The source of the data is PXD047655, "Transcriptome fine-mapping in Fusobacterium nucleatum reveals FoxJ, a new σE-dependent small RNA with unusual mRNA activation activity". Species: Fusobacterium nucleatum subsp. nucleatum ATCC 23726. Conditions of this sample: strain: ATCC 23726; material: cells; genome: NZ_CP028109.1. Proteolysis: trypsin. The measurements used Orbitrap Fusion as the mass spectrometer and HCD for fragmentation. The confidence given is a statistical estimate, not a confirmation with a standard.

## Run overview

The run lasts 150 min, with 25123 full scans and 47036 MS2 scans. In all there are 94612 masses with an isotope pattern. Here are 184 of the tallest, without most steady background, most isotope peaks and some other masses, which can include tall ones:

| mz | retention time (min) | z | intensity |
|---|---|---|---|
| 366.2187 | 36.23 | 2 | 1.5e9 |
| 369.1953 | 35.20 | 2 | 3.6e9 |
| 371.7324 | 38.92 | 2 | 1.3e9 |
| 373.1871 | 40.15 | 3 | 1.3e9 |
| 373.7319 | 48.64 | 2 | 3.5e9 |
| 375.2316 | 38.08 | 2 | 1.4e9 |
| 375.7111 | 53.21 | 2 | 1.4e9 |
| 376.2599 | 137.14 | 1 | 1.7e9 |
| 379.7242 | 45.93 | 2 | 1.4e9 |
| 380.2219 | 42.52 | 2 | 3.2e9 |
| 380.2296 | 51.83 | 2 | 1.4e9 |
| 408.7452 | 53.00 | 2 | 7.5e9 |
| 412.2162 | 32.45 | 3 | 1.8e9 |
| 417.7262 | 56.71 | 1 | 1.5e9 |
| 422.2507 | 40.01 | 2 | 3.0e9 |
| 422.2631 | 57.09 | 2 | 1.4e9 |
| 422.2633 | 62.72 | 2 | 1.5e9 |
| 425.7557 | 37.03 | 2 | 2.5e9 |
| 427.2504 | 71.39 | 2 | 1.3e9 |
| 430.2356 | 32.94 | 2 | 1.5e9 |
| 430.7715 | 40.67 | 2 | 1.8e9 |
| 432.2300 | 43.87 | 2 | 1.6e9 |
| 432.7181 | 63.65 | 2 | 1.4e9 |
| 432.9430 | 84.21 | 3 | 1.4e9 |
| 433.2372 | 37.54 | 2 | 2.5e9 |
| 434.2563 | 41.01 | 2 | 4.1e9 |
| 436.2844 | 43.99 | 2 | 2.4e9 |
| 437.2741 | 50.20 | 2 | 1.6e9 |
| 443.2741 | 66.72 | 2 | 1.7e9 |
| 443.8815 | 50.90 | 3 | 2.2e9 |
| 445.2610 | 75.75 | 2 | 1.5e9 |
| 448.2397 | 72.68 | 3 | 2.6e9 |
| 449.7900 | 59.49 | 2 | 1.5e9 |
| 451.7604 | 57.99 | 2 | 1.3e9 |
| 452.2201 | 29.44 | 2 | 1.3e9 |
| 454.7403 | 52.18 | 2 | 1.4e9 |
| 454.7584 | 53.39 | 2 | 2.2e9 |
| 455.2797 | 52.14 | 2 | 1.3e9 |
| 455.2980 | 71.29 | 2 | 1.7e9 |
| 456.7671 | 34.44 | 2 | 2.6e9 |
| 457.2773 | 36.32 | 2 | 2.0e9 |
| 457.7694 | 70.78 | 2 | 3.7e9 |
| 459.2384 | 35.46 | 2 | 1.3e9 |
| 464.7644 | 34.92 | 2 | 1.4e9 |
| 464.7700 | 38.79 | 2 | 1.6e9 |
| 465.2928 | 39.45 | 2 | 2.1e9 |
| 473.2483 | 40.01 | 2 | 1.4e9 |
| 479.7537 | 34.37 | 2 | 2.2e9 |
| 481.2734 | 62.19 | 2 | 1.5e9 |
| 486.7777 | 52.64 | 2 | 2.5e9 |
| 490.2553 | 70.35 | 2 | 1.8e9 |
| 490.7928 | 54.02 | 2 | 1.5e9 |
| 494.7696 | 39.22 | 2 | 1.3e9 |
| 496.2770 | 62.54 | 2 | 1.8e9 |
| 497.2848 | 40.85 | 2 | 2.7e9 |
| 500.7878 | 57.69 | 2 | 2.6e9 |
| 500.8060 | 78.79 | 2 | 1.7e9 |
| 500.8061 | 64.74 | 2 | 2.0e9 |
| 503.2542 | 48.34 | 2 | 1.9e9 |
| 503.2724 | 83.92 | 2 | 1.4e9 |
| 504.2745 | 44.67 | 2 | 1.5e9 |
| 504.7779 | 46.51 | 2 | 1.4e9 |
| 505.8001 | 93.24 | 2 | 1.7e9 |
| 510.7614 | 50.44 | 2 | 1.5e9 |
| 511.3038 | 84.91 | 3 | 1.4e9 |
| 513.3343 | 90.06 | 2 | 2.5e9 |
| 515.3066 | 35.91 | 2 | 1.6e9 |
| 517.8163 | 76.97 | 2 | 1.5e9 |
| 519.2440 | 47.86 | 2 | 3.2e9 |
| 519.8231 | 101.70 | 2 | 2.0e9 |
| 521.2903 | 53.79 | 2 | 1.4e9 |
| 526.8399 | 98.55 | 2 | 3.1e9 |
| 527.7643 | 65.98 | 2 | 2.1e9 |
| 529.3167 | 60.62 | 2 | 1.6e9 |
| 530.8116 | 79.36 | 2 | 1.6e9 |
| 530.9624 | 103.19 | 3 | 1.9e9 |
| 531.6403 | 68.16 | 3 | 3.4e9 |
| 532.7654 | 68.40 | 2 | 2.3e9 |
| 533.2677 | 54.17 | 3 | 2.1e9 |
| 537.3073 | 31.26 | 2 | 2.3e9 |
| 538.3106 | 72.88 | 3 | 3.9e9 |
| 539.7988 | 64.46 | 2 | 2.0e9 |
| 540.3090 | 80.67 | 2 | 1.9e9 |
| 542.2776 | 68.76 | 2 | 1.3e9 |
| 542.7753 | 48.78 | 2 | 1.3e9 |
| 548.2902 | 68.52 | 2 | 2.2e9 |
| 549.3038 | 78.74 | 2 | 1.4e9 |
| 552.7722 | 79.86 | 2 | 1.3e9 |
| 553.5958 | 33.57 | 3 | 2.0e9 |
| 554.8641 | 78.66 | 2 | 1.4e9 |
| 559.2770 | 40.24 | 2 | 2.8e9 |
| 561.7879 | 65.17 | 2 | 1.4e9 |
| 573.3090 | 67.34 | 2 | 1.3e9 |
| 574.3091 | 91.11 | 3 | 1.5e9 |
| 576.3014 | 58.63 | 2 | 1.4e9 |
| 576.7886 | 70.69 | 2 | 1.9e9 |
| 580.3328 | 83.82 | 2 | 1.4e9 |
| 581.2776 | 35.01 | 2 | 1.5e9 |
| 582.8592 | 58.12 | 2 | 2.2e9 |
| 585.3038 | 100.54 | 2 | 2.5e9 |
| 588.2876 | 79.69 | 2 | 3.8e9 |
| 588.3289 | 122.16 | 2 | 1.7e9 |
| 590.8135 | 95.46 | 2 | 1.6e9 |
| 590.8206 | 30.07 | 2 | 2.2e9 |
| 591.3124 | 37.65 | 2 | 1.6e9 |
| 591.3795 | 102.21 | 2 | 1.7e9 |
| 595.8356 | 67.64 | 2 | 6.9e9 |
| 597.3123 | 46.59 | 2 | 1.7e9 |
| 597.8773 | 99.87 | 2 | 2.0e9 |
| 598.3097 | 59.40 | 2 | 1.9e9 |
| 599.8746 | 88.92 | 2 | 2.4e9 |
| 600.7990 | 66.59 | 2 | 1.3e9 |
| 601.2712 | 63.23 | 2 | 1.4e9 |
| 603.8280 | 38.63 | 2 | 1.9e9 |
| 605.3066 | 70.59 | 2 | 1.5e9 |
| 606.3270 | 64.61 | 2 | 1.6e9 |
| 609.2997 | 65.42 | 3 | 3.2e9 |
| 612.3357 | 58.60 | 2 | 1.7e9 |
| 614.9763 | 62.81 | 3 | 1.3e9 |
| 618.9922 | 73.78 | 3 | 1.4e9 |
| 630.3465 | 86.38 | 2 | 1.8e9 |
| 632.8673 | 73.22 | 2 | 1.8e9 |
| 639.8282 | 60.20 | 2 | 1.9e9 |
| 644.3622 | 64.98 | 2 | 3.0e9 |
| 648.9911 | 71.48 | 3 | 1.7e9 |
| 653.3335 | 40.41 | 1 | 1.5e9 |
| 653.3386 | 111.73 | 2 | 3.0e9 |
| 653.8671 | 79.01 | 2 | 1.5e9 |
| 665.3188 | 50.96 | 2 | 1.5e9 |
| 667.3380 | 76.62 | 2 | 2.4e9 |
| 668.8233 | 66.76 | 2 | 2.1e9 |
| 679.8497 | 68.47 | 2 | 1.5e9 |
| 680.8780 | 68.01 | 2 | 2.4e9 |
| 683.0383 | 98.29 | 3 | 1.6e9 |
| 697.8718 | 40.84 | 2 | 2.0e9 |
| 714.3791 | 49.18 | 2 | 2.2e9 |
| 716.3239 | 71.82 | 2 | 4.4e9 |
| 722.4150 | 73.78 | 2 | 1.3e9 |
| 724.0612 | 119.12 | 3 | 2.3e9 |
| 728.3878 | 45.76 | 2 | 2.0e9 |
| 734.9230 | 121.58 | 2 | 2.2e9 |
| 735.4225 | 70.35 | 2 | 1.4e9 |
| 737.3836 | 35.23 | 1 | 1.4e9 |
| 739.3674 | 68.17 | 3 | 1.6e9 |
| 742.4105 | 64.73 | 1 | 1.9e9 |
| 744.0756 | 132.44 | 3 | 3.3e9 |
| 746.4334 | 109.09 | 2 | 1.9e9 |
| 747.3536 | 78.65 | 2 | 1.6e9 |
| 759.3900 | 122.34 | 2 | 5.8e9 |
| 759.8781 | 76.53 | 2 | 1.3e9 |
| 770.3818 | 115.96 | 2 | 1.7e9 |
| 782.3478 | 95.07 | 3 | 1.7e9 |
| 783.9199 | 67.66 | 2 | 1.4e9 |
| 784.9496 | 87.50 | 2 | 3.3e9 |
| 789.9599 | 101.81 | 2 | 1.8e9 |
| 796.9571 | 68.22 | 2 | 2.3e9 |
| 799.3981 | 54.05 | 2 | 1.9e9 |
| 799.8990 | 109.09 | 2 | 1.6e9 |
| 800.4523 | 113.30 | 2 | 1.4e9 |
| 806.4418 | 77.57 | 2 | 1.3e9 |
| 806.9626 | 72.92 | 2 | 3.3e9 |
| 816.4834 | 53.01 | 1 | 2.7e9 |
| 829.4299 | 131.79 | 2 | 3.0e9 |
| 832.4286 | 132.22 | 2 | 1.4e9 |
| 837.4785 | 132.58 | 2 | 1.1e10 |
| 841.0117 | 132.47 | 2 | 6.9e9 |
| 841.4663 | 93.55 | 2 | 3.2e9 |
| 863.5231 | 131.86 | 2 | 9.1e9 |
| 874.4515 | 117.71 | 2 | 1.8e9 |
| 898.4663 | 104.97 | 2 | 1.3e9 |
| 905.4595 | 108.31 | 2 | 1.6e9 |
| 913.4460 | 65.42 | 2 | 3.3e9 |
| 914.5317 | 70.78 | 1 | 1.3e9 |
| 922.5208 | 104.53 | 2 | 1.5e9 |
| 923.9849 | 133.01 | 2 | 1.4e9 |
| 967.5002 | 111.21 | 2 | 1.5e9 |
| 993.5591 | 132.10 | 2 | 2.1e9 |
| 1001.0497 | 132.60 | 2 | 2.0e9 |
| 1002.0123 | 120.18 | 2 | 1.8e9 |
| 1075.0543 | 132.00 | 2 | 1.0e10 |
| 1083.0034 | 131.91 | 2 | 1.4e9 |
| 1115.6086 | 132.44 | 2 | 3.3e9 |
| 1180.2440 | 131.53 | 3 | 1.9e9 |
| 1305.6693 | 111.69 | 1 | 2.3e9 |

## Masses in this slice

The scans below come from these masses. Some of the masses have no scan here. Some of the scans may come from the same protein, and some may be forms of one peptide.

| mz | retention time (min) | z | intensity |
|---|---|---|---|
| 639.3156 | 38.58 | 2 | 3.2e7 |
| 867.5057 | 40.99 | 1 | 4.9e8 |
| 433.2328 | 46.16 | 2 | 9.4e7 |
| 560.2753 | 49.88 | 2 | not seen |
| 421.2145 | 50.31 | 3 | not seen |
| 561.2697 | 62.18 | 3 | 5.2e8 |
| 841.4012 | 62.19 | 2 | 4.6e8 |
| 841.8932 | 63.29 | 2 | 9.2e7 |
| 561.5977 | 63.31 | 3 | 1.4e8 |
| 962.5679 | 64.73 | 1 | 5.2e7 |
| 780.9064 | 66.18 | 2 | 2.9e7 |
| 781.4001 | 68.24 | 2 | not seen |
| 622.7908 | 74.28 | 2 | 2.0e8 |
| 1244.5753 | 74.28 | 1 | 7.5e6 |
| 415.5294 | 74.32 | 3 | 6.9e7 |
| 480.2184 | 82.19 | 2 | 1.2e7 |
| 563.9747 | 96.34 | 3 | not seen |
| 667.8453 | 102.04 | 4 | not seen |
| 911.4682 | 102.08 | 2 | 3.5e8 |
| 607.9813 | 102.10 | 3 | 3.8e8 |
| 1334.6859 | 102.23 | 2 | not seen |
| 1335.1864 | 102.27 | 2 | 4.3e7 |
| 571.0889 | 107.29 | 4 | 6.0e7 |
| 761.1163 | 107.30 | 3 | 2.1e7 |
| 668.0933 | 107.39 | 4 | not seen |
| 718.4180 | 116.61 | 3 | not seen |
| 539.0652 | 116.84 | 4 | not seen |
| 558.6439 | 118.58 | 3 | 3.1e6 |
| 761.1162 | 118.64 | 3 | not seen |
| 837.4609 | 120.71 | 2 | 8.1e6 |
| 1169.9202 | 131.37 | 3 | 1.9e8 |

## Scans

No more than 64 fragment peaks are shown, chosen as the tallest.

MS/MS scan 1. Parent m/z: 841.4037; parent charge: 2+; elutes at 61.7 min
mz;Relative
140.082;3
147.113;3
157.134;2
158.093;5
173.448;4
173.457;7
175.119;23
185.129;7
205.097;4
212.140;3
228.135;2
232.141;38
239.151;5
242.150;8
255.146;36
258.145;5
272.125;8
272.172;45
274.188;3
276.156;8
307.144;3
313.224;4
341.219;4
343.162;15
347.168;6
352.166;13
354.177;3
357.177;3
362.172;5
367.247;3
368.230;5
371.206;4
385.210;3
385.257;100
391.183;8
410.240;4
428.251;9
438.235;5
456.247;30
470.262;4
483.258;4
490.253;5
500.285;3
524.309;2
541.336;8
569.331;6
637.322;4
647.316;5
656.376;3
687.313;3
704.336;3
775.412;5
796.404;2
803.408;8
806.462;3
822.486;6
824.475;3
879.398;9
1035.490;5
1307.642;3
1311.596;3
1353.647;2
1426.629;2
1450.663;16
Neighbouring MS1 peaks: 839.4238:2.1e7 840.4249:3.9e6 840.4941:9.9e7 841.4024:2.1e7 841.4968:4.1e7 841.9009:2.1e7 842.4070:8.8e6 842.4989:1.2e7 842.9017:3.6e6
Candidate: VRDFEGVPSNSFDGR
Reliability: confident
Identified fragments: 158.093 [y1-NH3], 175.119 [y1], 232.141 [y2], 239.151 [b2-NH3], 347.168 [y3], 354.177 [b3-NH3], 371.206 [b3], 647.316 [b5], 687.313 [b6-NH3], 704.336 [b6], 775.412 [a7], 803.408 [b7], 879.398 [y8], 1035.490 [y10], 1311.596 [y12], 1426.629 [y13], 1450.663 [b13]

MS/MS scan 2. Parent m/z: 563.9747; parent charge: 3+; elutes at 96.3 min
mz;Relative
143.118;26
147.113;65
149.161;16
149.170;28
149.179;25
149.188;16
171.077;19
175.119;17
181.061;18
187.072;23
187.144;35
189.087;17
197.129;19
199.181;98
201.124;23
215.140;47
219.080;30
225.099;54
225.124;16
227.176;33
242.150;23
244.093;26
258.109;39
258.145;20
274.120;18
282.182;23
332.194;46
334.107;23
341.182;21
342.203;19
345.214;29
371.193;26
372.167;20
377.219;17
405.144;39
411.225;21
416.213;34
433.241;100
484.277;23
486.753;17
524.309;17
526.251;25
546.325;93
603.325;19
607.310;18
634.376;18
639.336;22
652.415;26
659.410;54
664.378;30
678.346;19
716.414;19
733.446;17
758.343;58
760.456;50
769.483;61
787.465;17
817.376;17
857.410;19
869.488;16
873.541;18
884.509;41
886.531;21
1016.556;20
Candidate: LIDAAM(+15.99)ADLTIITGQK
Reliability: confident
Identified fragments: 147.113 [y1], 199.181 [a2], 227.176 [b2], 258.109 [internal DAA], 258.145 [y2-NH3], 332.194 [y3], 334.107 [internal M(+15.99)AD], 342.203 [b3], 371.193 [internal IDAA], 405.144 [internal DAAM(+15.99)], 416.213 [y4-NH3], 433.241 [y4], 484.277 [b5], 546.325 [y5], 659.410 [y6], 760.456 [y7], 817.376 [b8], 873.541 [y8]

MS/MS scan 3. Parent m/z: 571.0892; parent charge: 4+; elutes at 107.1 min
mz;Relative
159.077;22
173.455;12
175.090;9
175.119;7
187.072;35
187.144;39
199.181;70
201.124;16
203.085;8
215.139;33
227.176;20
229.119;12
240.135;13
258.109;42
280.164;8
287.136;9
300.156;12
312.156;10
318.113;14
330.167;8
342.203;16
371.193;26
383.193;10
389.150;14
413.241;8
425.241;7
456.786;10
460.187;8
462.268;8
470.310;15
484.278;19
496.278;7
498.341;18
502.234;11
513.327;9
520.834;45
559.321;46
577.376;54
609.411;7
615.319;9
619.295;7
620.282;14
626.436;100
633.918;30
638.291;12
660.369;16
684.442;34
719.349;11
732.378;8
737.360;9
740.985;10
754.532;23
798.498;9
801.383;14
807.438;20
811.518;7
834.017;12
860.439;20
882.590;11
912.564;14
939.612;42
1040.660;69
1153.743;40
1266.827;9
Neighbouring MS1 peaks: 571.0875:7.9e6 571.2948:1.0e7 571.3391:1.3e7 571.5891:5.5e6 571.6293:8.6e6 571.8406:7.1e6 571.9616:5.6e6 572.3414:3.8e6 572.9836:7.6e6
Against scan 2, the neutral mass is about 591.43 Da heavier. The peaks in common include that scan's b2, b3 and b5.
Candidate: LIDAAMADLTIITGQKPLLRK
Reliability: confident
Identified fragments: 159.077 [internal TG], 175.090 [internal AM-CO], 187.072 [internal DA], 187.144 [internal LT-CO], 199.181 [a2], 201.124 [internal ID-CO], 203.085 [internal AM], 215.139 [internal LT], 227.176 [b2], 229.119 [internal ID], 258.109 [internal DAA], 287.136 [internal TGQ], 300.156 [internal IDA], 312.156 [internal DLT-H2O], 318.113 [internal MAD], 330.167 [internal DLT], 342.203 [b3], 371.193 [internal IDAA], 389.150 [internal DAAM], 413.241 [b4], 470.310 [y8^2+], 484.278 [b5], 520.834 [y9^2+], 577.376 [y10^2+], 609.411 [y5-NH3], 615.319 [b6], 626.436 [y5], 633.918 [y11^2+], 684.442 [y12^2+], 740.985 [y13^2+], 754.532 [y6], 798.498 [y14^2+], 801.383 [b8], 834.017 [y15^2+], 882.590 [y7], 939.612 [y8], 1040.660 [y9], 1153.743 [y10], 1266.827 [y11]

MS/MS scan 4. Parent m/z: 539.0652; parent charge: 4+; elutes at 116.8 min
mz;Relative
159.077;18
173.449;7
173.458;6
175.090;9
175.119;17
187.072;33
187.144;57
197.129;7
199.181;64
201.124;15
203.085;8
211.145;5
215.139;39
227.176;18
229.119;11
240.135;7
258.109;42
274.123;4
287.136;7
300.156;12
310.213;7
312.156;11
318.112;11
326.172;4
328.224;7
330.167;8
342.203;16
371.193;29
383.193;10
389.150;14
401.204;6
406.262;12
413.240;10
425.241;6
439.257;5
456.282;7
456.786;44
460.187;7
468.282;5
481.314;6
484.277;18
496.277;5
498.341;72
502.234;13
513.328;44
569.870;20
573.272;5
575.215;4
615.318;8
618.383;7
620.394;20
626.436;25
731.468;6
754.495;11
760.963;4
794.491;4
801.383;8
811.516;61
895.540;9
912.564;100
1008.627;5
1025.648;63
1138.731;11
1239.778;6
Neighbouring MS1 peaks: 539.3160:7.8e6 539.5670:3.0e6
Against scan 3, the neutral mass is about 128.10 Da lighter. Recurring here: that scan's b2, b3, b4, b5, b6 and b8. Moved by the same mass, divided by the ion's charge: scan 3's y5 to 498.341 (y4 here), y6 to 626.436 (y5 here), y7 to 754.495 (y6 here), y8 to 811.516 (y7 here), y8^2+ to 406.262 (y7^2+ here).
Candidate: LIDAAMADLTIITGQKPLLR
Reliability: confident
Identified fragments: 159.077 [internal TG], 175.090 [internal AM-CO], 175.119 [y1], 187.072 [internal DA], 187.144 [internal LT-CO], 197.129 [internal LT-H2O], 199.181 [a2], 201.124 [internal ID-CO], 203.085 [internal AM], 211.145 [internal PL], 215.139 [internal LT], 227.176 [b2], 229.119 [internal ID], 258.109 [internal DAA], 274.123 [internal AAM], 287.136 [internal TGQ], 300.156 [internal IDA], 310.213 [internal LTI-H2O], 312.156 [internal DLT-H2O], 318.112 [internal MAD], 328.224 [internal LTI], 330.167 [internal DLT], 342.203 [b3], 371.193 [internal IDAA], 389.150 [internal DAAM], 401.204 [internal ADLT], 406.262 [y7^2+], 413.240 [b4], 456.282 [a5], 456.786 [y8^2+], 481.314 [y4-NH3], 484.277 [b5], 498.341 [y4], 513.328 [y9^2+], 569.870 [y10^2+], 615.318 [b6], 620.394 [y11^2+], 626.436 [y5], 754.495 [y6], 760.963 [y14-H2O^2+], 794.491 [y7-NH3], 801.383 [b8], 811.516 [y7], 895.540 [y8-NH3], 912.564 [y8], 1008.627 [y9-NH3], 1025.648 [y9], 1138.731 [y10], 1239.778 [y11]

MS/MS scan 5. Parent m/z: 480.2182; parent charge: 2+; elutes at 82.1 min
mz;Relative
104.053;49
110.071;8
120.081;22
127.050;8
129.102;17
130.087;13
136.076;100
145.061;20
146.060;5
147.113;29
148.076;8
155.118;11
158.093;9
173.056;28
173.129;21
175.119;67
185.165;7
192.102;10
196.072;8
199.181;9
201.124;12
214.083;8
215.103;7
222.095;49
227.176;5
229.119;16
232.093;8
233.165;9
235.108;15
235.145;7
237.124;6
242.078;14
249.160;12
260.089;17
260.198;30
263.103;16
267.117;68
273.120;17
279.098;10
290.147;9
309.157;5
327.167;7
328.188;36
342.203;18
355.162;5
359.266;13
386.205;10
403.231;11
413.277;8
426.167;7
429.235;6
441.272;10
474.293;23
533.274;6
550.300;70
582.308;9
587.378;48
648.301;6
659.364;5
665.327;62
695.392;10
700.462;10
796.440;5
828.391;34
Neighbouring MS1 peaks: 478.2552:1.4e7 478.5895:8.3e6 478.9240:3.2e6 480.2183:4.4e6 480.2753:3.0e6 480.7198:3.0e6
Candidate: MYDFLDR
Reliability: confident
Identified fragments: 104.053 [imm(M)], 120.081 [imm(F)], 136.076 [imm(Y)], 158.093 [y1-NH3], 175.119 [y1], 201.124 [internal LD-CO], 229.119 [internal LD], 235.108 [internal DF-CO], 263.103 [internal DF], 267.117 [a2], 273.120 [y2-NH3], 279.098 [internal YD], 290.147 [y2], 386.205 [y3-NH3], 403.231 [y3], 426.167 [internal YDF], 533.274 [y4-NH3], 550.300 [y4], 648.301 [y5-NH3], 665.327 [y5], 828.391 [y6]
Another precursor seems to contribute: DGSIIDVIK/2 at m/z 480.27, with 147.113 [y1], 173.056 [b2], 260.089 [b3], 260.198 [y2], 359.266 [y3], 474.293 [y4], 587.378 [y5], 700.462 [y6]

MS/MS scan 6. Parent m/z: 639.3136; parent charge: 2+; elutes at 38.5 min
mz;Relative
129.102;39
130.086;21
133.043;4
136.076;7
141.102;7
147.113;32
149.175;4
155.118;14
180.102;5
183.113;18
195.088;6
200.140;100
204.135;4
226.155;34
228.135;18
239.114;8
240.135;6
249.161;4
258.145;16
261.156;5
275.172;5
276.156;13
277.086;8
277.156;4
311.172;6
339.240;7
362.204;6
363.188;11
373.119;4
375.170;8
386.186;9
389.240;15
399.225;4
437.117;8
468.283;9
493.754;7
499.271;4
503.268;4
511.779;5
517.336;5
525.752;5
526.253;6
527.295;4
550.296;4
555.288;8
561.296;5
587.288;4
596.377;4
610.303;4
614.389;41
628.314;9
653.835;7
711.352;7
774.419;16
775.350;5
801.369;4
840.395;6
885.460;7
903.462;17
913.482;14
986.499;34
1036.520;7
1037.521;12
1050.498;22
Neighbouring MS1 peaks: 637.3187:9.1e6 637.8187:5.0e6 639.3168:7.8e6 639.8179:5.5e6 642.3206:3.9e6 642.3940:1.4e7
Candidate: NIM(+15.99)EC(+57.02)PKLEK
Reliability: confident
Identified fragments: 129.102 [y1-H2O], 130.086 [y1-NH3], 133.043 [imm(C(cam))], 147.113 [y1], 200.140 [a2], 226.155 [internal PK], 228.135 [b2], 258.145 [y2-H2O], 276.156 [y2], 277.086 [internal M(+15.99)E], 311.172 [b3-CH4SO], 339.240 [internal PKL], 375.170 [b3], 386.186 [internal C(+57.02)PK], 389.240 [y3], 437.117 [internal M(+15.99)EC(+57.02)], 468.283 [internal PKLE], 493.754 [y8-CH4SO^2+], 499.271 [internal C(+57.02)PKL], 517.336 [y4], 525.752 [y8^2+], 526.253 [y8^2+ isotope], 596.377 [y5-H2O], 614.389 [y5], 774.419 [y6], 885.460 [y7-H2O], 903.462 [y7], 986.499 [y8-CH4SO], 1050.498 [y8]

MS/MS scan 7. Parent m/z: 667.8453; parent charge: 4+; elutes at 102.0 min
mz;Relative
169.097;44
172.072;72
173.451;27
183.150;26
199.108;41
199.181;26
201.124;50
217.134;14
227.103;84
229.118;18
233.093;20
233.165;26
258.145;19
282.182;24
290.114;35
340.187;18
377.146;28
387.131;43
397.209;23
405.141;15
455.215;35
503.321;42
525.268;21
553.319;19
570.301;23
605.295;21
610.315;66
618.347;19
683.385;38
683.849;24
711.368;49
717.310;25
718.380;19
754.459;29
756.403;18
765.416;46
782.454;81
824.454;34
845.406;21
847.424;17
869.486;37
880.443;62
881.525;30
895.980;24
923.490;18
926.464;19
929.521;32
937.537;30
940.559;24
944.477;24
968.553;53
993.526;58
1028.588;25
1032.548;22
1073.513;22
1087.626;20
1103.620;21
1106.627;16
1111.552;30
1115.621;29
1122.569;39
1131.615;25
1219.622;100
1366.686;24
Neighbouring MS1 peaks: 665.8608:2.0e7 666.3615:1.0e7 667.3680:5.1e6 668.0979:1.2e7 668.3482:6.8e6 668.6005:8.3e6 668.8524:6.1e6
Candidate: GNYSVGLRDQLVFPEIDFDKVEK
Reliability: probable
Identified fragments: 172.072 [b2], 258.145 [y2-H2O], 340.187 [internal PEI], 405.141 [b4-NH3], 455.215 [internal PEID], 503.321 [y4], 610.315 [y10^2+], 618.347 [y5], 683.849 [y11^2+], 717.310 [internal PEIDFD], 765.416 [y6], 880.443 [y7], 993.526 [y8], 1122.569 [y9], 1219.622 [y10], 1366.686 [y11]

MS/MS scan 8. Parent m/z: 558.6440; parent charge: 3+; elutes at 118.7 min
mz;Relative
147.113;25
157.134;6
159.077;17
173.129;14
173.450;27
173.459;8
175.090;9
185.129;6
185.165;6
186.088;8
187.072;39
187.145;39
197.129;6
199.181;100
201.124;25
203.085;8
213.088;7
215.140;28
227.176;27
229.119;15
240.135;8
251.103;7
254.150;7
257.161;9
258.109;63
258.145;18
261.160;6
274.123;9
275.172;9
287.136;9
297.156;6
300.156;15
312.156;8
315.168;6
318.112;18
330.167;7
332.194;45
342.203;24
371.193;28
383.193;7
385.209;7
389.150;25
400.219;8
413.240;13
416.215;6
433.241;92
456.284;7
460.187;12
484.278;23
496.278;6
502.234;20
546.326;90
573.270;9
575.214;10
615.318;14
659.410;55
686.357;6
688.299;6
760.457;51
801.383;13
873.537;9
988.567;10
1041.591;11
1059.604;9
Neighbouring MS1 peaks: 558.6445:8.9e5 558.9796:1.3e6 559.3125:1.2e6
Compared with scan 2, the neutral mass is about 15.99 Da lighter. The peaks in common include scan 2's b5, y1, y3, y4, y5, y6, y7 and y8. Shifted by that mass: scan 2's b8 to 801.383.
Candidate: LIDAAMADLTIITGQK
Reliability: confident
Identified fragments: 147.113 [y1], 159.077 [internal TG], 175.090 [internal AM-CO], 186.088 [internal GQ], 187.072 [internal DA], 187.145 [internal LT-CO], 197.129 [internal LT-H2O], 199.181 [a2], 201.124 [internal ID-CO], 203.085 [internal AM], 215.140 [internal LT], 227.176 [b2], 229.119 [internal ID], 257.161 [y2-H2O], 258.109 [internal DAA], 258.145 [y2-NH3], 274.123 [internal AAM], 275.172 [y2], 287.136 [internal TGQ], 300.156 [internal IDA], 312.156 [internal DLT-H2O], 315.168 [y3-NH3], 318.112 [internal MAD], 330.167 [internal DLT], 332.194 [y3], 342.203 [b3], 371.193 [internal IDAA], 389.150 [internal DAAM], 400.219 [internal ITGQ], 413.240 [b4], 416.215 [y4-NH3], 433.241 [y4], 456.284 [a5], 484.278 [b5], 546.326 [y5], 615.318 [b6], 659.410 [y6], 686.357 [b7], 760.457 [y7], 801.383 [b8], 873.537 [y8], 988.567 [y9], 1041.591 [y10-H2O], 1059.604 [y10]

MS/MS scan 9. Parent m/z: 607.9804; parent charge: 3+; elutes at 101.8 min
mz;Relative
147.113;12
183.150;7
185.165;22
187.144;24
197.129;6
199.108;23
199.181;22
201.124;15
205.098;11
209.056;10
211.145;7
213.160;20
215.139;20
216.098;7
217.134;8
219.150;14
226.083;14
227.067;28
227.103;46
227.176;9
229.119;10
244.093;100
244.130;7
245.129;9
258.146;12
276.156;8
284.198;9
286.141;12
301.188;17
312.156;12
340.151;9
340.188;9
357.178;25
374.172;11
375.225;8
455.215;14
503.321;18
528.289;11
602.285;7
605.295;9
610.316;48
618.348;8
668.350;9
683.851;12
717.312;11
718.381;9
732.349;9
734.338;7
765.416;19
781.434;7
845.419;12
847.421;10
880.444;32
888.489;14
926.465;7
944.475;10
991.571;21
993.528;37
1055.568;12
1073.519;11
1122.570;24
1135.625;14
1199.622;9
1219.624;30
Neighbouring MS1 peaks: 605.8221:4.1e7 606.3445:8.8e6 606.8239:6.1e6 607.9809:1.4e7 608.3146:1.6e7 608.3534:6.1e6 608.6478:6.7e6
Relative to scan 7, this peptide measures about 846.43 Da lighter. Shared peaks include that scan's y5, y6, y7, y8, y9, y10, y10^2+ and y11^2+.
Candidate: DQLVFPEIDFDKVEK
Reliability: confident
Identified fragments: 147.113 [y1], 185.165 [internal LV-CO], 199.108 [internal PE-CO], 201.124 [internal ID-CO], 213.160 [internal LV], 216.098 [a2], 217.134 [internal FP-CO], 226.083 [b2-H2O], 227.067 [b2-NH3], 227.103 [internal PE], 229.119 [internal ID], 244.093 [b2], 244.130 [internal DK], 245.129 [internal FP], 258.146 [y2-H2O], 276.156 [y2], 340.151 [b3-NH3], 340.188 [internal PEI], 357.178 [b3], 374.172 [internal FPE], 375.225 [y3], 455.215 [internal PEID], 503.321 [y4], 602.285 [internal PEIDF], 610.316 [y10^2+], 618.348 [y5], 683.851 [y11^2+], 717.312 [internal PEIDFD], 765.416 [y6], 880.444 [y7], 993.528 [y8], 1122.570 [y9], 1219.624 [y10]

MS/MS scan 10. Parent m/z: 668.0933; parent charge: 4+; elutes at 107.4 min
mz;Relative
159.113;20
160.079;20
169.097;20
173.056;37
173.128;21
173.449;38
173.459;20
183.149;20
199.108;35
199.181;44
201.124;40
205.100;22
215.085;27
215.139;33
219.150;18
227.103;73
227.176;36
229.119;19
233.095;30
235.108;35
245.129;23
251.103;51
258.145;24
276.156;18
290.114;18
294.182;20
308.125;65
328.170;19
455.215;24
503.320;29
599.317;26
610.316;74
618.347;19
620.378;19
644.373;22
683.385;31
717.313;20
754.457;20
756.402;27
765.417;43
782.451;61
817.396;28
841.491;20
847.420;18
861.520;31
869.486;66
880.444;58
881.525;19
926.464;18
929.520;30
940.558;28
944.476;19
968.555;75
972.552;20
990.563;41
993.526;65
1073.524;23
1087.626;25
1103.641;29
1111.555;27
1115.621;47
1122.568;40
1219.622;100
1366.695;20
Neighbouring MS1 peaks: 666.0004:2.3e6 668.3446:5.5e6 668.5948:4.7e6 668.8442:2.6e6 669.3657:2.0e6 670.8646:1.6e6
Against scan 7, this peptide measures about 0.99 Da heavier. Shared peaks include that scan's y5, y6, y7, y8, y9, y10, y10^2+ and y11.
Candidate: GN(+0.98)YSVGLRDQLVFPEIDFDKVEK
Reliability: probable
Identified fragments: 173.056 [b2], 258.145 [y2-H2O], 276.156 [y2], 308.125 [a3], 455.215 [internal PEID], 503.320 [y4], 610.316 [y10^2+], 618.347 [y5], 717.313 [internal PEIDFD], 765.417 [y6], 880.444 [y7], 993.526 [y8], 1122.568 [y9], 1219.622 [y10], 1366.695 [y11]

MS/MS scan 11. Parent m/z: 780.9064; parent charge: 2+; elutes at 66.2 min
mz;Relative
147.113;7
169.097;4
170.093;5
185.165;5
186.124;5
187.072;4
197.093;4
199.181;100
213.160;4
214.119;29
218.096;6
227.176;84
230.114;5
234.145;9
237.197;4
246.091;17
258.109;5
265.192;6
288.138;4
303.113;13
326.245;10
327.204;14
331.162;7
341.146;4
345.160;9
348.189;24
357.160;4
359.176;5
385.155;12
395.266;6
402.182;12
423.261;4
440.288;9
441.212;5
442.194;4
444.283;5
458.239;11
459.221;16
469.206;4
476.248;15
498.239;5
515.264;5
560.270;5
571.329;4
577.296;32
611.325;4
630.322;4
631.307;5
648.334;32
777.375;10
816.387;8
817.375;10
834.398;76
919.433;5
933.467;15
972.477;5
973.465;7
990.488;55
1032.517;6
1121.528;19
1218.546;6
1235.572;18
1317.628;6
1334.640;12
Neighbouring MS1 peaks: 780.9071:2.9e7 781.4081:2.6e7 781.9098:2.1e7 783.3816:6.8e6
Candidate: IIVNMGVGEATQNSK
Reliability: confident
Identified fragments: 147.113 [y1], 185.165 [internal IV-CO], 186.124 [internal VN-CO], 187.072 [internal GE], 199.181 [a2], 213.160 [internal IV], 214.119 [internal VN], 218.096 [internal NM-CO], 227.176 [b2], 230.114 [internal TQ], 234.145 [y2], 246.091 [internal NM], 258.109 [internal GEA], 288.138 [internal MGV], 303.113 [internal NMG], 326.245 [b3], 327.204 [internal IVN], 331.162 [y3-NH3], 345.160 [internal VNM], 348.189 [y3], 402.182 [internal VNMG], 423.261 [b4-NH3], 440.288 [b4], 458.239 [y4-H2O], 459.221 [y4-NH3], 476.248 [y4], 560.270 [y5-NH3], 571.329 [b5], 577.296 [y5], 611.325 [b6-NH3], 630.322 [y6-H2O], 631.307 [y6-NH3], 648.334 [y6], 777.375 [y7], 816.387 [y8-H2O], 817.375 [y8-NH3], 834.398 [y8], 933.467 [y9], 972.477 [y10-H2O], 973.465 [y10-NH3], 990.488 [y10], 1121.528 [y11], 1218.546 [y12-NH3], 1235.572 [y12], 1334.640 [y13]

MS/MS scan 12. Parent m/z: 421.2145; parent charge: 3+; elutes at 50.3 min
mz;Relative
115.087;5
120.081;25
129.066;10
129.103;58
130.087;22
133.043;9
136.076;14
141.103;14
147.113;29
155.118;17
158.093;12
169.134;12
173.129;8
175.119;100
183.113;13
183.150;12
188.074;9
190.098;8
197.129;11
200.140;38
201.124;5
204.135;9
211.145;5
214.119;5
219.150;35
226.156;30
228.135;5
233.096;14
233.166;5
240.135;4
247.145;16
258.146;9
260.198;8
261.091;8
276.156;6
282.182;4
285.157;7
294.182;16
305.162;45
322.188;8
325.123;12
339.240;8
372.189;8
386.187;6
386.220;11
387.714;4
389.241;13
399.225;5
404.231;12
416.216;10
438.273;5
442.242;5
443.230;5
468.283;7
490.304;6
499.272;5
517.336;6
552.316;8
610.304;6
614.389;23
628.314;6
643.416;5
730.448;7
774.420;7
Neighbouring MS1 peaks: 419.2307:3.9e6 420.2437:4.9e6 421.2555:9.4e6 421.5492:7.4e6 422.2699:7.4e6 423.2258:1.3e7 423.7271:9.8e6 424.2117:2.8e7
Against scan 6, the neutral mass is about 15.99 Da lighter. Shared peaks include scan 6's b2, y1, y2, y3, y4, y5 and y6.
Candidate: NIMEC(+57.02)PKLEK
Reliability: confident
Identified fragments: 129.103 [y1-H2O], 130.087 [y1-NH3], 133.043 [imm(C(cam))], 147.113 [y1], 200.140 [a2], 228.135 [b2], 258.146 [y2-H2O], 276.156 [y2], 387.714 [y6^2+], 389.241 [y3], 443.230 [y7-H2O^2+], 517.336 [y4], 614.389 [y5], 774.420 [y6]

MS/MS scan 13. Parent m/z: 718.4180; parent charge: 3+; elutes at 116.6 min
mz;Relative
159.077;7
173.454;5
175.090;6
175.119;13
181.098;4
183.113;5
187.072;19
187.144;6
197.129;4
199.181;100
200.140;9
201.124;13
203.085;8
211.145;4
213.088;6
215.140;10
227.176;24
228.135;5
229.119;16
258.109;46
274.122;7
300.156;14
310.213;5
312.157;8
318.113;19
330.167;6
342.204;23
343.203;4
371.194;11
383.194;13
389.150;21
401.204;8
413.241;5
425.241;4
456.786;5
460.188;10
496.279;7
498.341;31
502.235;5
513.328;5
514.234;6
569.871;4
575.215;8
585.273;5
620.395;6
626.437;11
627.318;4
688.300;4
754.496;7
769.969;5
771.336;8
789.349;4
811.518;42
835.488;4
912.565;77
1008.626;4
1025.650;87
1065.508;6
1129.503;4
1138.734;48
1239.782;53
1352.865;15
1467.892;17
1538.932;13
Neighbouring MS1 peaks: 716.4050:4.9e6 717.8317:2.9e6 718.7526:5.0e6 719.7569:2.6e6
Same neutral mass as scan 4, at another charge and at about the same time. Shared peaks include that scan's y8, y8^2+, y9, y9^2+, y10, y10^2+, y11 and y11^2+.
Candidate: LIDAAMADLTIITGQKPLLR
Reliability: confident
Identified fragments: 159.077 [internal TG], 175.090 [internal AM-CO], 175.119 [y1], 187.072 [internal DA], 187.144 [internal LT-CO], 197.129 [internal LT-H2O], 199.181 [a2], 201.124 [internal ID-CO], 203.085 [internal AM], 211.145 [internal PL], 215.140 [internal LT], 227.176 [b2], 229.119 [internal ID], 258.109 [internal DAA], 274.122 [internal AAM], 300.156 [internal IDA], 312.157 [internal DLT-H2O], 318.113 [internal MAD], 330.167 [internal DLT], 342.204 [b3], 371.194 [internal IDAA], 389.150 [internal DAAM], 401.204 [internal ADLT], 413.241 [b4], 456.786 [y8^2+], 498.341 [y4], 513.328 [y9^2+], 569.871 [y10^2+], 620.395 [y11^2+], 626.437 [y5], 754.496 [y6], 769.969 [y14^2+], 811.518 [y7], 835.488 [y15^2+], 912.565 [y8], 1008.626 [y9-NH3], 1025.650 [y9], 1138.734 [y10], 1239.782 [y11], 1352.865 [y12], 1467.892 [y13], 1538.932 [y14]

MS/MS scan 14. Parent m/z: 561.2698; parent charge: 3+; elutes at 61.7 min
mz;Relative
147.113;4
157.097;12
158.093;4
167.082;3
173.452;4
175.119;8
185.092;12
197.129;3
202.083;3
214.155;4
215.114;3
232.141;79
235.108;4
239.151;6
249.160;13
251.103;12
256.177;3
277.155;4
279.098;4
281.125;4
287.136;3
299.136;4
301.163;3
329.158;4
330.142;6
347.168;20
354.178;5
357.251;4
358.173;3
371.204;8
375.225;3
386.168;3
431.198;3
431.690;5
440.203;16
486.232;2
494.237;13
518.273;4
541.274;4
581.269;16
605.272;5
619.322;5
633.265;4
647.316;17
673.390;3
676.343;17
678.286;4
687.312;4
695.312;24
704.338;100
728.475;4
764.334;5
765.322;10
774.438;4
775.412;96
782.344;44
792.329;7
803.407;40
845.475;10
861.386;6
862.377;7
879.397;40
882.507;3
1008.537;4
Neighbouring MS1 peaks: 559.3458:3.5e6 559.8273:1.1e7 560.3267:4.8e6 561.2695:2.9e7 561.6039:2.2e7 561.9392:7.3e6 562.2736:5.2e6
Same neutral mass as scan 1, in a different charge state and at about the same time. Recurring here: scan 1's b3, b5, b6, b7, y1, y2, y3 and y8.
Candidate: VRDFEGVPSNSFDGR
Reliability: confident
Identified fragments: 157.097 [internal GV], 158.093 [y1-NH3], 167.082 [internal PS-H2O], 175.119 [y1], 185.092 [internal PS], 197.129 [internal VP], 202.083 [internal SN], 215.114 [y2-NH3], 232.141 [y2], 235.108 [internal SF], 239.151 [b2-NH3], 256.177 [b2], 281.125 [internal PSN-H2O], 299.136 [internal PSN], 329.158 [y3-H2O], 330.142 [y3-NH3], 347.168 [y3], 354.178 [b3-NH3], 371.204 [b3], 386.168 [internal PSNS], 431.198 [y8-H2O^2+], 431.690 [y8-NH3^2+], 440.203 [y8^2+], 494.237 [y4], 518.273 [b4], 581.269 [y5], 619.322 [a5], 647.316 [b5], 676.343 [a6], 678.286 [y6-NH3], 687.312 [b6-NH3], 695.312 [y6], 704.338 [b6], 764.334 [y7-H2O], 765.322 [y7-NH3], 775.412 [a7], 782.344 [y7], 803.407 [b7], 861.386 [y8-H2O], 862.377 [y8-NH3], 879.397 [y8]

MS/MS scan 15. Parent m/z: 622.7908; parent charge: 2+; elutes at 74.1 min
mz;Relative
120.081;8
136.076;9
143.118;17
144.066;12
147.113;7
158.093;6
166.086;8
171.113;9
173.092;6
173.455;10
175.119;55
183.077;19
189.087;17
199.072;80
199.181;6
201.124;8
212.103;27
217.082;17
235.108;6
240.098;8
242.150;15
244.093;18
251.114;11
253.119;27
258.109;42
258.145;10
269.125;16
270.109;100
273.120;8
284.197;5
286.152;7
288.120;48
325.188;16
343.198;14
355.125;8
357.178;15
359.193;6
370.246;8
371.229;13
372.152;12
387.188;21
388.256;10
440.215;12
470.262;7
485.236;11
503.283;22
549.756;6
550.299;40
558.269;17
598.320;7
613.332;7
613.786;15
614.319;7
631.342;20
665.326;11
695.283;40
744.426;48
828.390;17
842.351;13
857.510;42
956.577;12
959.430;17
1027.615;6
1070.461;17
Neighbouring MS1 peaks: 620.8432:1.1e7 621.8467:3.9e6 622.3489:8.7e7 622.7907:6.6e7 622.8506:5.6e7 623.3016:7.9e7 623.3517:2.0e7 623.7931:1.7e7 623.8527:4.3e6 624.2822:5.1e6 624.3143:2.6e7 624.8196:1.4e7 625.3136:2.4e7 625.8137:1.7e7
Compared with scan 5, the neutral mass is about 285.15 Da heavier. The peaks in common include that scan's y1, y4, y5 and y6.
Candidate: ERMYDFLDR
Reliability: confident
Identified fragments: 120.081 [imm(F)], 136.076 [imm(Y)], 158.093 [y1-NH3], 175.119 [y1], 269.125 [b2-NH3], 273.120 [y2-NH3], 286.152 [b2], 549.756 [y8-NH3^2+], 550.299 [y4], 558.269 [y8^2+], 613.786 [prec-H2O^2+], 665.326 [y5], 695.283 [b5], 828.390 [y6], 842.351 [b6], 959.430 [y7], 1070.461 [b8]

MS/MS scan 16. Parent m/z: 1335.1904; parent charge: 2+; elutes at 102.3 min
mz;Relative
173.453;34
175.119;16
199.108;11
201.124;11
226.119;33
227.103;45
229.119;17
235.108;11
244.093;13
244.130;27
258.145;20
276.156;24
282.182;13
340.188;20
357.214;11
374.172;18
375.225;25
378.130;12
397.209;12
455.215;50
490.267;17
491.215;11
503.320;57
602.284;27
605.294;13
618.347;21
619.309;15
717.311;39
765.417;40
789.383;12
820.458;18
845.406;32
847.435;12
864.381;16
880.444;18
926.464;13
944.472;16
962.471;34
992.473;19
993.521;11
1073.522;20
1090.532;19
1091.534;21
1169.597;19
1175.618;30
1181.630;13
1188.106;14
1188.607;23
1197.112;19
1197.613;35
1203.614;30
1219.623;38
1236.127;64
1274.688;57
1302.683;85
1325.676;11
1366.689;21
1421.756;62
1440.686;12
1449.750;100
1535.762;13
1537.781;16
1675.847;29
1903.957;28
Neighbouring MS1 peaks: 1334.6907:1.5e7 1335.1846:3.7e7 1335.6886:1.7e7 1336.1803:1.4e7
Candidate: GNYSVGLRDQLVFPEIDFDKVEK as its M+1 isotope
Reliability: confident
Identified fragments: 199.108 [internal PE-CO], 201.124 [internal ID-CO], 227.103 [internal PE], 229.119 [internal ID], 244.093 [internal DQ], 244.130 [internal DK], 258.145 [y2-H2O], 276.156 [y2], 340.188 [internal PEI], 357.214 [y3-H2O], 374.172 [internal FPE], 375.225 [y3], 378.130 [internal DFD], 455.215 [internal PEID], 490.267 [internal FDKV], 491.215 [internal IDFD], 503.320 [y4], 602.284 [internal PEIDF], 618.347 [y5], 717.311 [internal PEIDFD], 765.417 [y6], 880.444 [y7], 962.471 [b9], 993.521 [y8], 1090.532 [b10], 1091.534 [b10 isotope], 1175.618 [a11], 1188.106 [b21-H2O^2+], 1188.607 [b21-NH3^2+], 1197.112 [b21^2+], 1197.613 [b21^2+ isotope], 1203.614 [b11], 1219.623 [y10], 1274.688 [a12], 1302.683 [b12], 1325.676 [prec-H2O^2+], 1366.689 [y11], 1421.756 [a13], 1449.750 [b13], 1675.847 [b15], 1903.957 [b17]

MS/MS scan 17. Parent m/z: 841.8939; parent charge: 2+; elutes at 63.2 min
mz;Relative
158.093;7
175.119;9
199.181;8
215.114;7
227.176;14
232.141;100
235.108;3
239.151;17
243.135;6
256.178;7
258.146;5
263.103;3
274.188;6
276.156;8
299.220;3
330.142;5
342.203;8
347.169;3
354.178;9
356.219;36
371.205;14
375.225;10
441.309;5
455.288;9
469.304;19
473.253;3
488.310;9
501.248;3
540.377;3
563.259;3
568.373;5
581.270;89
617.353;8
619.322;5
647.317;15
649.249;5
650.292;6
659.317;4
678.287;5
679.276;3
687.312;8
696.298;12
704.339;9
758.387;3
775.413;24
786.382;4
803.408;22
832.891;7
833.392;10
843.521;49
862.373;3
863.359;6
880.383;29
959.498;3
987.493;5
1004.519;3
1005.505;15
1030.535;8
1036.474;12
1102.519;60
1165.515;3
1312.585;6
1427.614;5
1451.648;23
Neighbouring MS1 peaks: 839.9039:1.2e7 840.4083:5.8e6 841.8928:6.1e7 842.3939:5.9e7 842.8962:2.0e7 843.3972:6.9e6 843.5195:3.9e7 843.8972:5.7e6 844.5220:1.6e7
Relative to scan 1, this peptide measures about 0.98 Da heavier. The peaks in common include scan 1's b3, b5, b6, b7, y1, y2 and y3. Shifted by that mass: scan 1's b13 to 1451.648, y8 to 880.383, y10 to 1036.474, y12 to 1312.585, y13 to 1427.614.
Candidate: VRDFEGVPSN(+0.98)SFDGR
Reliability: confident
Identified fragments: 158.093 [y1-NH3], 175.119 [y1], 215.114 [y2-NH3], 232.141 [y2], 235.108 [internal SF], 239.151 [b2-NH3], 256.178 [b2], 263.103 [internal DF], 330.142 [y3-NH3], 347.169 [y3], 354.178 [b3-NH3], 371.205 [b3], 501.248 [b4-NH3], 563.259 [y5-H2O], 581.270 [y5], 619.322 [a5], 647.317 [b5], 649.249 [internal PSN(+0.98)SFD], 678.287 [y6-H2O], 679.276 [y6-NH3], 687.312 [b6-NH3], 696.298 [y6], 704.339 [b6], 775.413 [a7], 786.382 [b7-NH3], 803.408 [b7], 832.891 [prec-H2O^2+], 833.392 [prec-H2O^2+ isotope], 862.373 [y8-H2O], 863.359 [y8-NH3], 880.383 [y8], 959.498 [a9], 987.493 [b9], 1036.474 [y10], 1102.519 [b10], 1165.515 [y11], 1312.585 [y12], 1427.614 [y13], 1451.648 [b13]

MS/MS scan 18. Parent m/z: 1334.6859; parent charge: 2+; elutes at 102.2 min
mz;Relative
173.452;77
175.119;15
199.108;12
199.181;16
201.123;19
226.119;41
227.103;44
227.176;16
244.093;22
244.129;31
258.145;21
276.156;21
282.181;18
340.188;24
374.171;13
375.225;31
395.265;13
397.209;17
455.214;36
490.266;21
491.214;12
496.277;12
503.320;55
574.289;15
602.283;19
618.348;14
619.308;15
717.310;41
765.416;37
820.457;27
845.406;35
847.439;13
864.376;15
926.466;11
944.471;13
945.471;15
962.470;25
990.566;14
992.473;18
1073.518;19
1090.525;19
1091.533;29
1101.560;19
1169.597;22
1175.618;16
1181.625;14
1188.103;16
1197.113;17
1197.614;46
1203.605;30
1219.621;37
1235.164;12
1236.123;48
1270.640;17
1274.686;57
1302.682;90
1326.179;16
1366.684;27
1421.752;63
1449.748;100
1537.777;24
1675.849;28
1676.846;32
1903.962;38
Same neutral mass as scan 7, in a different charge state and at about the same time. The peaks in common include that scan's y4, y5, y6, y10 and y11.
Candidate: GNYSVGLRDQLVFPEIDFDKVEK
Reliability: confident
Identified fragments: 226.119 [internal SVG-H2O], 244.129 [internal SVG], 258.145 [y2-H2O], 276.156 [y2], 340.188 [internal PEI], 374.171 [internal FPE], 375.225 [y3], 455.214 [internal PEID], 490.266 [internal FDKV], 491.214 [internal IDFD], 503.320 [y4], 602.283 [internal PEIDF], 618.348 [y5], 717.310 [internal PEIDFD], 765.416 [y6], 847.439 [b8], 962.470 [b9], 1090.525 [b10], 1175.618 [a11], 1188.103 [b21-H2O^2+], 1197.113 [b21^2+], 1197.614 [b21^2+ isotope], 1203.605 [b11], 1219.621 [y10], 1274.686 [a12], 1302.682 [b12], 1326.179 [prec-NH3^2+], 1366.684 [y11], 1421.752 [a13], 1449.748 [b13], 1675.849 [b15], 1676.846 [b15 isotope], 1903.962 [b17]

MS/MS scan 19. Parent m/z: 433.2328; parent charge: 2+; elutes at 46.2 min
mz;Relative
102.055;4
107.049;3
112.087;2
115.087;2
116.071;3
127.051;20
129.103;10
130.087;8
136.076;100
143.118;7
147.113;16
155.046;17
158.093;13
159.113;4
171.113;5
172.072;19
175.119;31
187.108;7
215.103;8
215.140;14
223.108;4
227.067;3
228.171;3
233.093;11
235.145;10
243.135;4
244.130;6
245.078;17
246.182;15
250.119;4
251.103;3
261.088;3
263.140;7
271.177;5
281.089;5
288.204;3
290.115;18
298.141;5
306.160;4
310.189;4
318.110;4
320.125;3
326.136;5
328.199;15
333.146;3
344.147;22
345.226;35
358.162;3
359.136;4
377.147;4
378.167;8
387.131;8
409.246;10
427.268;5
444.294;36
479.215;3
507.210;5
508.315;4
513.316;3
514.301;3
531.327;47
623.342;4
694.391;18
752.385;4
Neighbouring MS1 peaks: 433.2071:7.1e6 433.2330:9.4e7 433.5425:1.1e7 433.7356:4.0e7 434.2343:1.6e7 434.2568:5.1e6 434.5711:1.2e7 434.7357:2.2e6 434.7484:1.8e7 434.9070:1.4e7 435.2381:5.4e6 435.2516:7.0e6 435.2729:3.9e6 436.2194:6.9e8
Candidate: GNYSVGLR
Reliability: probable
Identified fragments: 112.087 [imm(R-NH3)], 136.076 [imm(Y)], 143.118 [internal GL-CO], 155.046 [b2-NH3], 158.093 [y1-NH3], 159.113 [internal SV-CO], 171.113 [internal GL], 172.072 [b2], 175.119 [y1], 187.108 [internal SV], 223.108 [internal YS-CO], 233.093 [internal YS-H2O], 244.130 [internal SVG], 251.103 [internal YS], 271.177 [y2-NH3], 288.204 [y2], 318.110 [b3-NH3], 328.199 [y3-NH3], 345.226 [y3], 427.268 [y4-NH3], 444.294 [y4], 513.316 [y5-H2O], 514.301 [y5-NH3], 531.327 [y5], 694.391 [y6]
Another precursor seems to contribute: IEDVYVK/2 at m/z 433.24, with 147.113 [y1], 243.135 [b2], 246.182 [y2], 358.162 [b3], 409.246 [y3], 508.315 [y4], 623.342 [y5], 752.385 [y6]

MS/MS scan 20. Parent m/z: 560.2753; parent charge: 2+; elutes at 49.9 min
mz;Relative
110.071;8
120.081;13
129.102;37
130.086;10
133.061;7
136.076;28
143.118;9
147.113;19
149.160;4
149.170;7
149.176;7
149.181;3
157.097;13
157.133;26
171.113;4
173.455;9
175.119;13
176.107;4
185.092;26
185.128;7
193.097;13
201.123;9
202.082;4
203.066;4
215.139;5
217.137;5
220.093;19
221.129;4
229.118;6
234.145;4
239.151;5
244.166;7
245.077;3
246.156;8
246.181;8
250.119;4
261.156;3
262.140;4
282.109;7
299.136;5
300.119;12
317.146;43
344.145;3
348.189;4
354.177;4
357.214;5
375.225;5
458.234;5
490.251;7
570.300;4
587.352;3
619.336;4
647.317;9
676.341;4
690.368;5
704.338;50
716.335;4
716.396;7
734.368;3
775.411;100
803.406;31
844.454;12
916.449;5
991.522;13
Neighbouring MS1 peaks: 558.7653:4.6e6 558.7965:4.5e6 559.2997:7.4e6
Against scan 14, the neutral mass is about 562.25 Da lighter. Recurring here: that scan's b5, b6 and b7. Shifted by that mass: scan 14's y6 to 133.061 (y1 here), y7 to 220.093 (y2 here), y8 to 317.146 (y3 here).
Candidate: VRDFEGVPSN
Reliability: confident
Identified fragments: 120.081 [imm(F)], 133.061 [y1], 202.082 [y2-H2O], 203.066 [y2-NH3], 220.093 [y2], 239.151 [b2-NH3], 299.136 [y3-H2O], 300.119 [y3-NH3], 317.146 [y3], 354.177 [b3-NH3], 647.317 [b5], 676.341 [a6], 704.338 [b6], 775.411 [a7], 803.406 [b7]

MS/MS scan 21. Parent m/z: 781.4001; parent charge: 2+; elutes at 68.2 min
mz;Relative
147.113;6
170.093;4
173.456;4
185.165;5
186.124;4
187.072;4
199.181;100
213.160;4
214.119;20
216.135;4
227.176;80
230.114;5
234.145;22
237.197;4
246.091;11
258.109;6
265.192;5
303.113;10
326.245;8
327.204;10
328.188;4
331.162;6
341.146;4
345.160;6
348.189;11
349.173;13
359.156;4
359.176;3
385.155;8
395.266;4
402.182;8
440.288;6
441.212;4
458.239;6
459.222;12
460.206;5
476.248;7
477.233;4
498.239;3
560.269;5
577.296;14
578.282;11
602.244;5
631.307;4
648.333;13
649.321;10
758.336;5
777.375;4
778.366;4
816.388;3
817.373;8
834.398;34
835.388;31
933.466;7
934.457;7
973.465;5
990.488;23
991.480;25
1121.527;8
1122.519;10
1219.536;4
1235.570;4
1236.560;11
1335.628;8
Compared with scan 11, this peptide measures about 0.99 Da heavier. The peaks in common include scan 11's b2, b3, b4, y1 and y2. Shifted by that mass: that scan's y3 to 349.173, y4 to 477.233, y5 to 578.282, y6 to 649.321, y7 to 778.366.
Candidate: IIVNMGVGEATQN(+0.98)SK
Reliability: possible
Also possible: IIVN(+0.98)MGVGEATQNSK [unlikely]
Localization is not certain.
Identified fragments for the leading candidate: 147.113 [y1], 185.165 [internal IV-CO], 186.124 [internal VN-CO], 187.072 [internal GE], 199.181 [a2], 213.160 [internal IV], 214.119 [internal VN], 216.135 [y2-H2O], 227.176 [b2], 230.114 [internal TQ], 234.145 [y2], 246.091 [internal NM], 258.109 [internal GEA], 303.113 [internal NMG], 326.245 [b3], 327.204 [internal IVN], 331.162 [y3-H2O], 345.160 [internal VNM], 349.173 [y3], 359.156 [internal GEAT], 402.182 [internal VNMG], 440.288 [b4], 459.222 [y4-H2O], 460.206 [y4-NH3], 477.233 [y4], 560.269 [y5-H2O], 578.282 [y5], 631.307 [y6-H2O], 649.321 [y6], 778.366 [y7], 817.373 [y8-H2O], 835.388 [y8], 934.457 [y9], 973.465 [y10-H2O], 991.480 [y10], 1122.519 [y11], 1219.536 [y12-NH3], 1236.560 [y12], 1335.628 [y13]

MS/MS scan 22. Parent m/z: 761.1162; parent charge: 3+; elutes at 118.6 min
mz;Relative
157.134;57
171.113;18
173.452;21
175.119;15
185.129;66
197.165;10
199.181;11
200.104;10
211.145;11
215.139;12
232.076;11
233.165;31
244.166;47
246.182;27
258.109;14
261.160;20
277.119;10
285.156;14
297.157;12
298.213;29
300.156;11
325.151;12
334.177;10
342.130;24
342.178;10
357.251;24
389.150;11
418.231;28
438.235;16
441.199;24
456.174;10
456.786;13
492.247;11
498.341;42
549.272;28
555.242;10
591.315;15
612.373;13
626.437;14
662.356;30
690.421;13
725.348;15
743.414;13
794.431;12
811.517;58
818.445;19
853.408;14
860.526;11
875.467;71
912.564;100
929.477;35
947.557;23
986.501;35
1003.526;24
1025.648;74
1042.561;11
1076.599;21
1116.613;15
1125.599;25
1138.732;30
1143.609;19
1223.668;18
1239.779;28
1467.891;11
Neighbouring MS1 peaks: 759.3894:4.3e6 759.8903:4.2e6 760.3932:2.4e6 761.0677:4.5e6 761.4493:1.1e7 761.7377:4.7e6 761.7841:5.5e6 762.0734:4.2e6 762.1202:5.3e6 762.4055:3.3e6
Against scan 13, the neutral mass is about 128.09 Da heavier. Shared peaks include that scan's y5, y7, y8, y8^2+, y9, y10, y11 and y13.
Candidate: KLIDAAMADLTIITGQKPLLR
Reliability: confident
Identified fragments: 175.119 [y1], 258.109 [internal DAA], 300.156 [internal IDA], 389.150 [internal DAAM], 456.786 [y8^2+], 498.341 [y4], 612.373 [b6], 626.437 [y5], 743.414 [b7], 811.517 [y7], 912.564 [y8], 929.477 [b9], 1025.648 [y9], 1042.561 [b10], 1125.599 [b11-H2O], 1138.732 [y10], 1143.609 [b11], 1239.779 [y11], 1467.891 [y13]

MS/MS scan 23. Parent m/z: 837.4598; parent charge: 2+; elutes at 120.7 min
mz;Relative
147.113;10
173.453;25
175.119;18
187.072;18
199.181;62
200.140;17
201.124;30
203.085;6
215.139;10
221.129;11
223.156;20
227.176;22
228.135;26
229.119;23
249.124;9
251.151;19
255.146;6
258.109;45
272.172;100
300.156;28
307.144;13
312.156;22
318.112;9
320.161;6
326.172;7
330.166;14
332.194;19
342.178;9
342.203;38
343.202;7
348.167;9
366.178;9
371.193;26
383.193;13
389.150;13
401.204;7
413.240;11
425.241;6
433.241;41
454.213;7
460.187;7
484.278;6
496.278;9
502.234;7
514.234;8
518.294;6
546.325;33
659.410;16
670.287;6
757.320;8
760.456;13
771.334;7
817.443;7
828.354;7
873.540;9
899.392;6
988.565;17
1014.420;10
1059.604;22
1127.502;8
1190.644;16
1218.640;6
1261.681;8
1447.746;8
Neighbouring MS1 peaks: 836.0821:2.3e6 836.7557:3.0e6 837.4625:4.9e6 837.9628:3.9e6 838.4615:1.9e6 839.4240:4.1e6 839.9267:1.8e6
Same neutral mass as scan 8, in a different charge state, but 2 min later. Shared peaks include that scan's y3, y4, y5, y6, y7, y8, y9 and y10.
Candidate: LIDAAMADLTIITGQK
Reliability: confident
Identified fragments: 147.113 [y1], 199.181 [a2], 227.176 [b2], 258.109 [internal DAA], 300.156 [internal IDA], 312.156 [internal DLT-H2O], 318.112 [internal MAD], 330.166 [internal DLT], 332.194 [y3], 342.203 [b3], 371.193 [internal IDAA], 389.150 [internal DAAM], 401.204 [internal ADLT], 413.240 [b4], 433.241 [y4], 484.278 [b5], 546.325 [y5], 659.410 [y6], 760.456 [y7], 873.540 [y8], 988.565 [y9], 1059.604 [y10], 1190.644 [y11], 1261.681 [y12], 1447.746 [y14]

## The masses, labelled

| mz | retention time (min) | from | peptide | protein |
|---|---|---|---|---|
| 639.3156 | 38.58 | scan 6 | NIM(+15.99)EC(+57.02)PKLEK | rplE |
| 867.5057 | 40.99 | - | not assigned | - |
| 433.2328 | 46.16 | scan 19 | GNYSVGLR | rplE |
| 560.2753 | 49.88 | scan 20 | VRDFEGVPSN | rplE |
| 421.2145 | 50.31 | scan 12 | NIMEC(+57.02)PKLEK | rplE |
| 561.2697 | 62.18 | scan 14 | VRDFEGVPSNSFDGR | rplE |
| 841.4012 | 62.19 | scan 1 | VRDFEGVPSNSFDGR | rplE |
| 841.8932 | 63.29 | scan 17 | VRDFEGVPSN(+0.98)SFDGR | rplE |
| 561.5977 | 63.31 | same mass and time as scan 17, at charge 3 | VRDFEGVPSN(+0.98)SFDGR | rplE |
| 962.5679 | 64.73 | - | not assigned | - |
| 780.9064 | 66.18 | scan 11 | IIVNMGVGEATQNSK | rplE |
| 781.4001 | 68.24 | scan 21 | IIVNMGVGEATQN(+0.98)SK (uncertain) | rplE, if the peptide is right |
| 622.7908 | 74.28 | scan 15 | ERMYDFLDR | rplE |
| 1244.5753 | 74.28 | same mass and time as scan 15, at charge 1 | ERMYDFLDR | rplE |
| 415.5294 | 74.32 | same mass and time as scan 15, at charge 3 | ERMYDFLDR | rplE |
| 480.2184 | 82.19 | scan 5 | MYDFLDR | rplE |
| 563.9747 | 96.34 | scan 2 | LIDAAM(+15.99)ADLTIITGQK | rplE |
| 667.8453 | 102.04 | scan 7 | GNYSVGLRDQLVFPEIDFDKVEK | rplE |
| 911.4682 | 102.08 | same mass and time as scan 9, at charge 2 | DQLVFPEIDFDKVEK | rplE |
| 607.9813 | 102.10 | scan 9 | DQLVFPEIDFDKVEK | rplE |
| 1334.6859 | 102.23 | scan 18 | GNYSVGLRDQLVFPEIDFDKVEK | rplE |
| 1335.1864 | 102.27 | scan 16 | GNYSVGLRDQLVFPEIDFDKVEK as its M+1 isotope | rplE |
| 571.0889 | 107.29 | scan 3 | LIDAAMADLTIITGQKPLLRK | rplE |
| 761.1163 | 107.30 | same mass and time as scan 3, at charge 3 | LIDAAMADLTIITGQKPLLRK | rplE |
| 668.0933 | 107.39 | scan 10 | GN(+0.98)YSVGLRDQLVFPEIDFDKVEK | rplE |
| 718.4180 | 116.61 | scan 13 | LIDAAMADLTIITGQKPLLR | rplE |
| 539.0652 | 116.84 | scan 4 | LIDAAMADLTIITGQKPLLR | rplE |
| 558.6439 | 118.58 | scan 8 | LIDAAMADLTIITGQK | rplE |
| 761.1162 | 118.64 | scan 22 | KLIDAAMADLTIITGQKPLLR | rplE |
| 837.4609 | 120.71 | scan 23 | LIDAAMADLTIITGQK | rplE |
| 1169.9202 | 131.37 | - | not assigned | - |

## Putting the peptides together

- Scans 1, 2, 3, 4, 5, 6, 7, 8, 9, 10, 11, 12, 13, 14, 15, 16, 17, 18, 19, 20, 22 and 23: 13 peptides of Large ribosomal subunit protein uL5 (rplE, Q8RIG8). These scans cover residues 28-73, 98-106 and 115-152 of its 183 residues. Scan 21 may belong here too.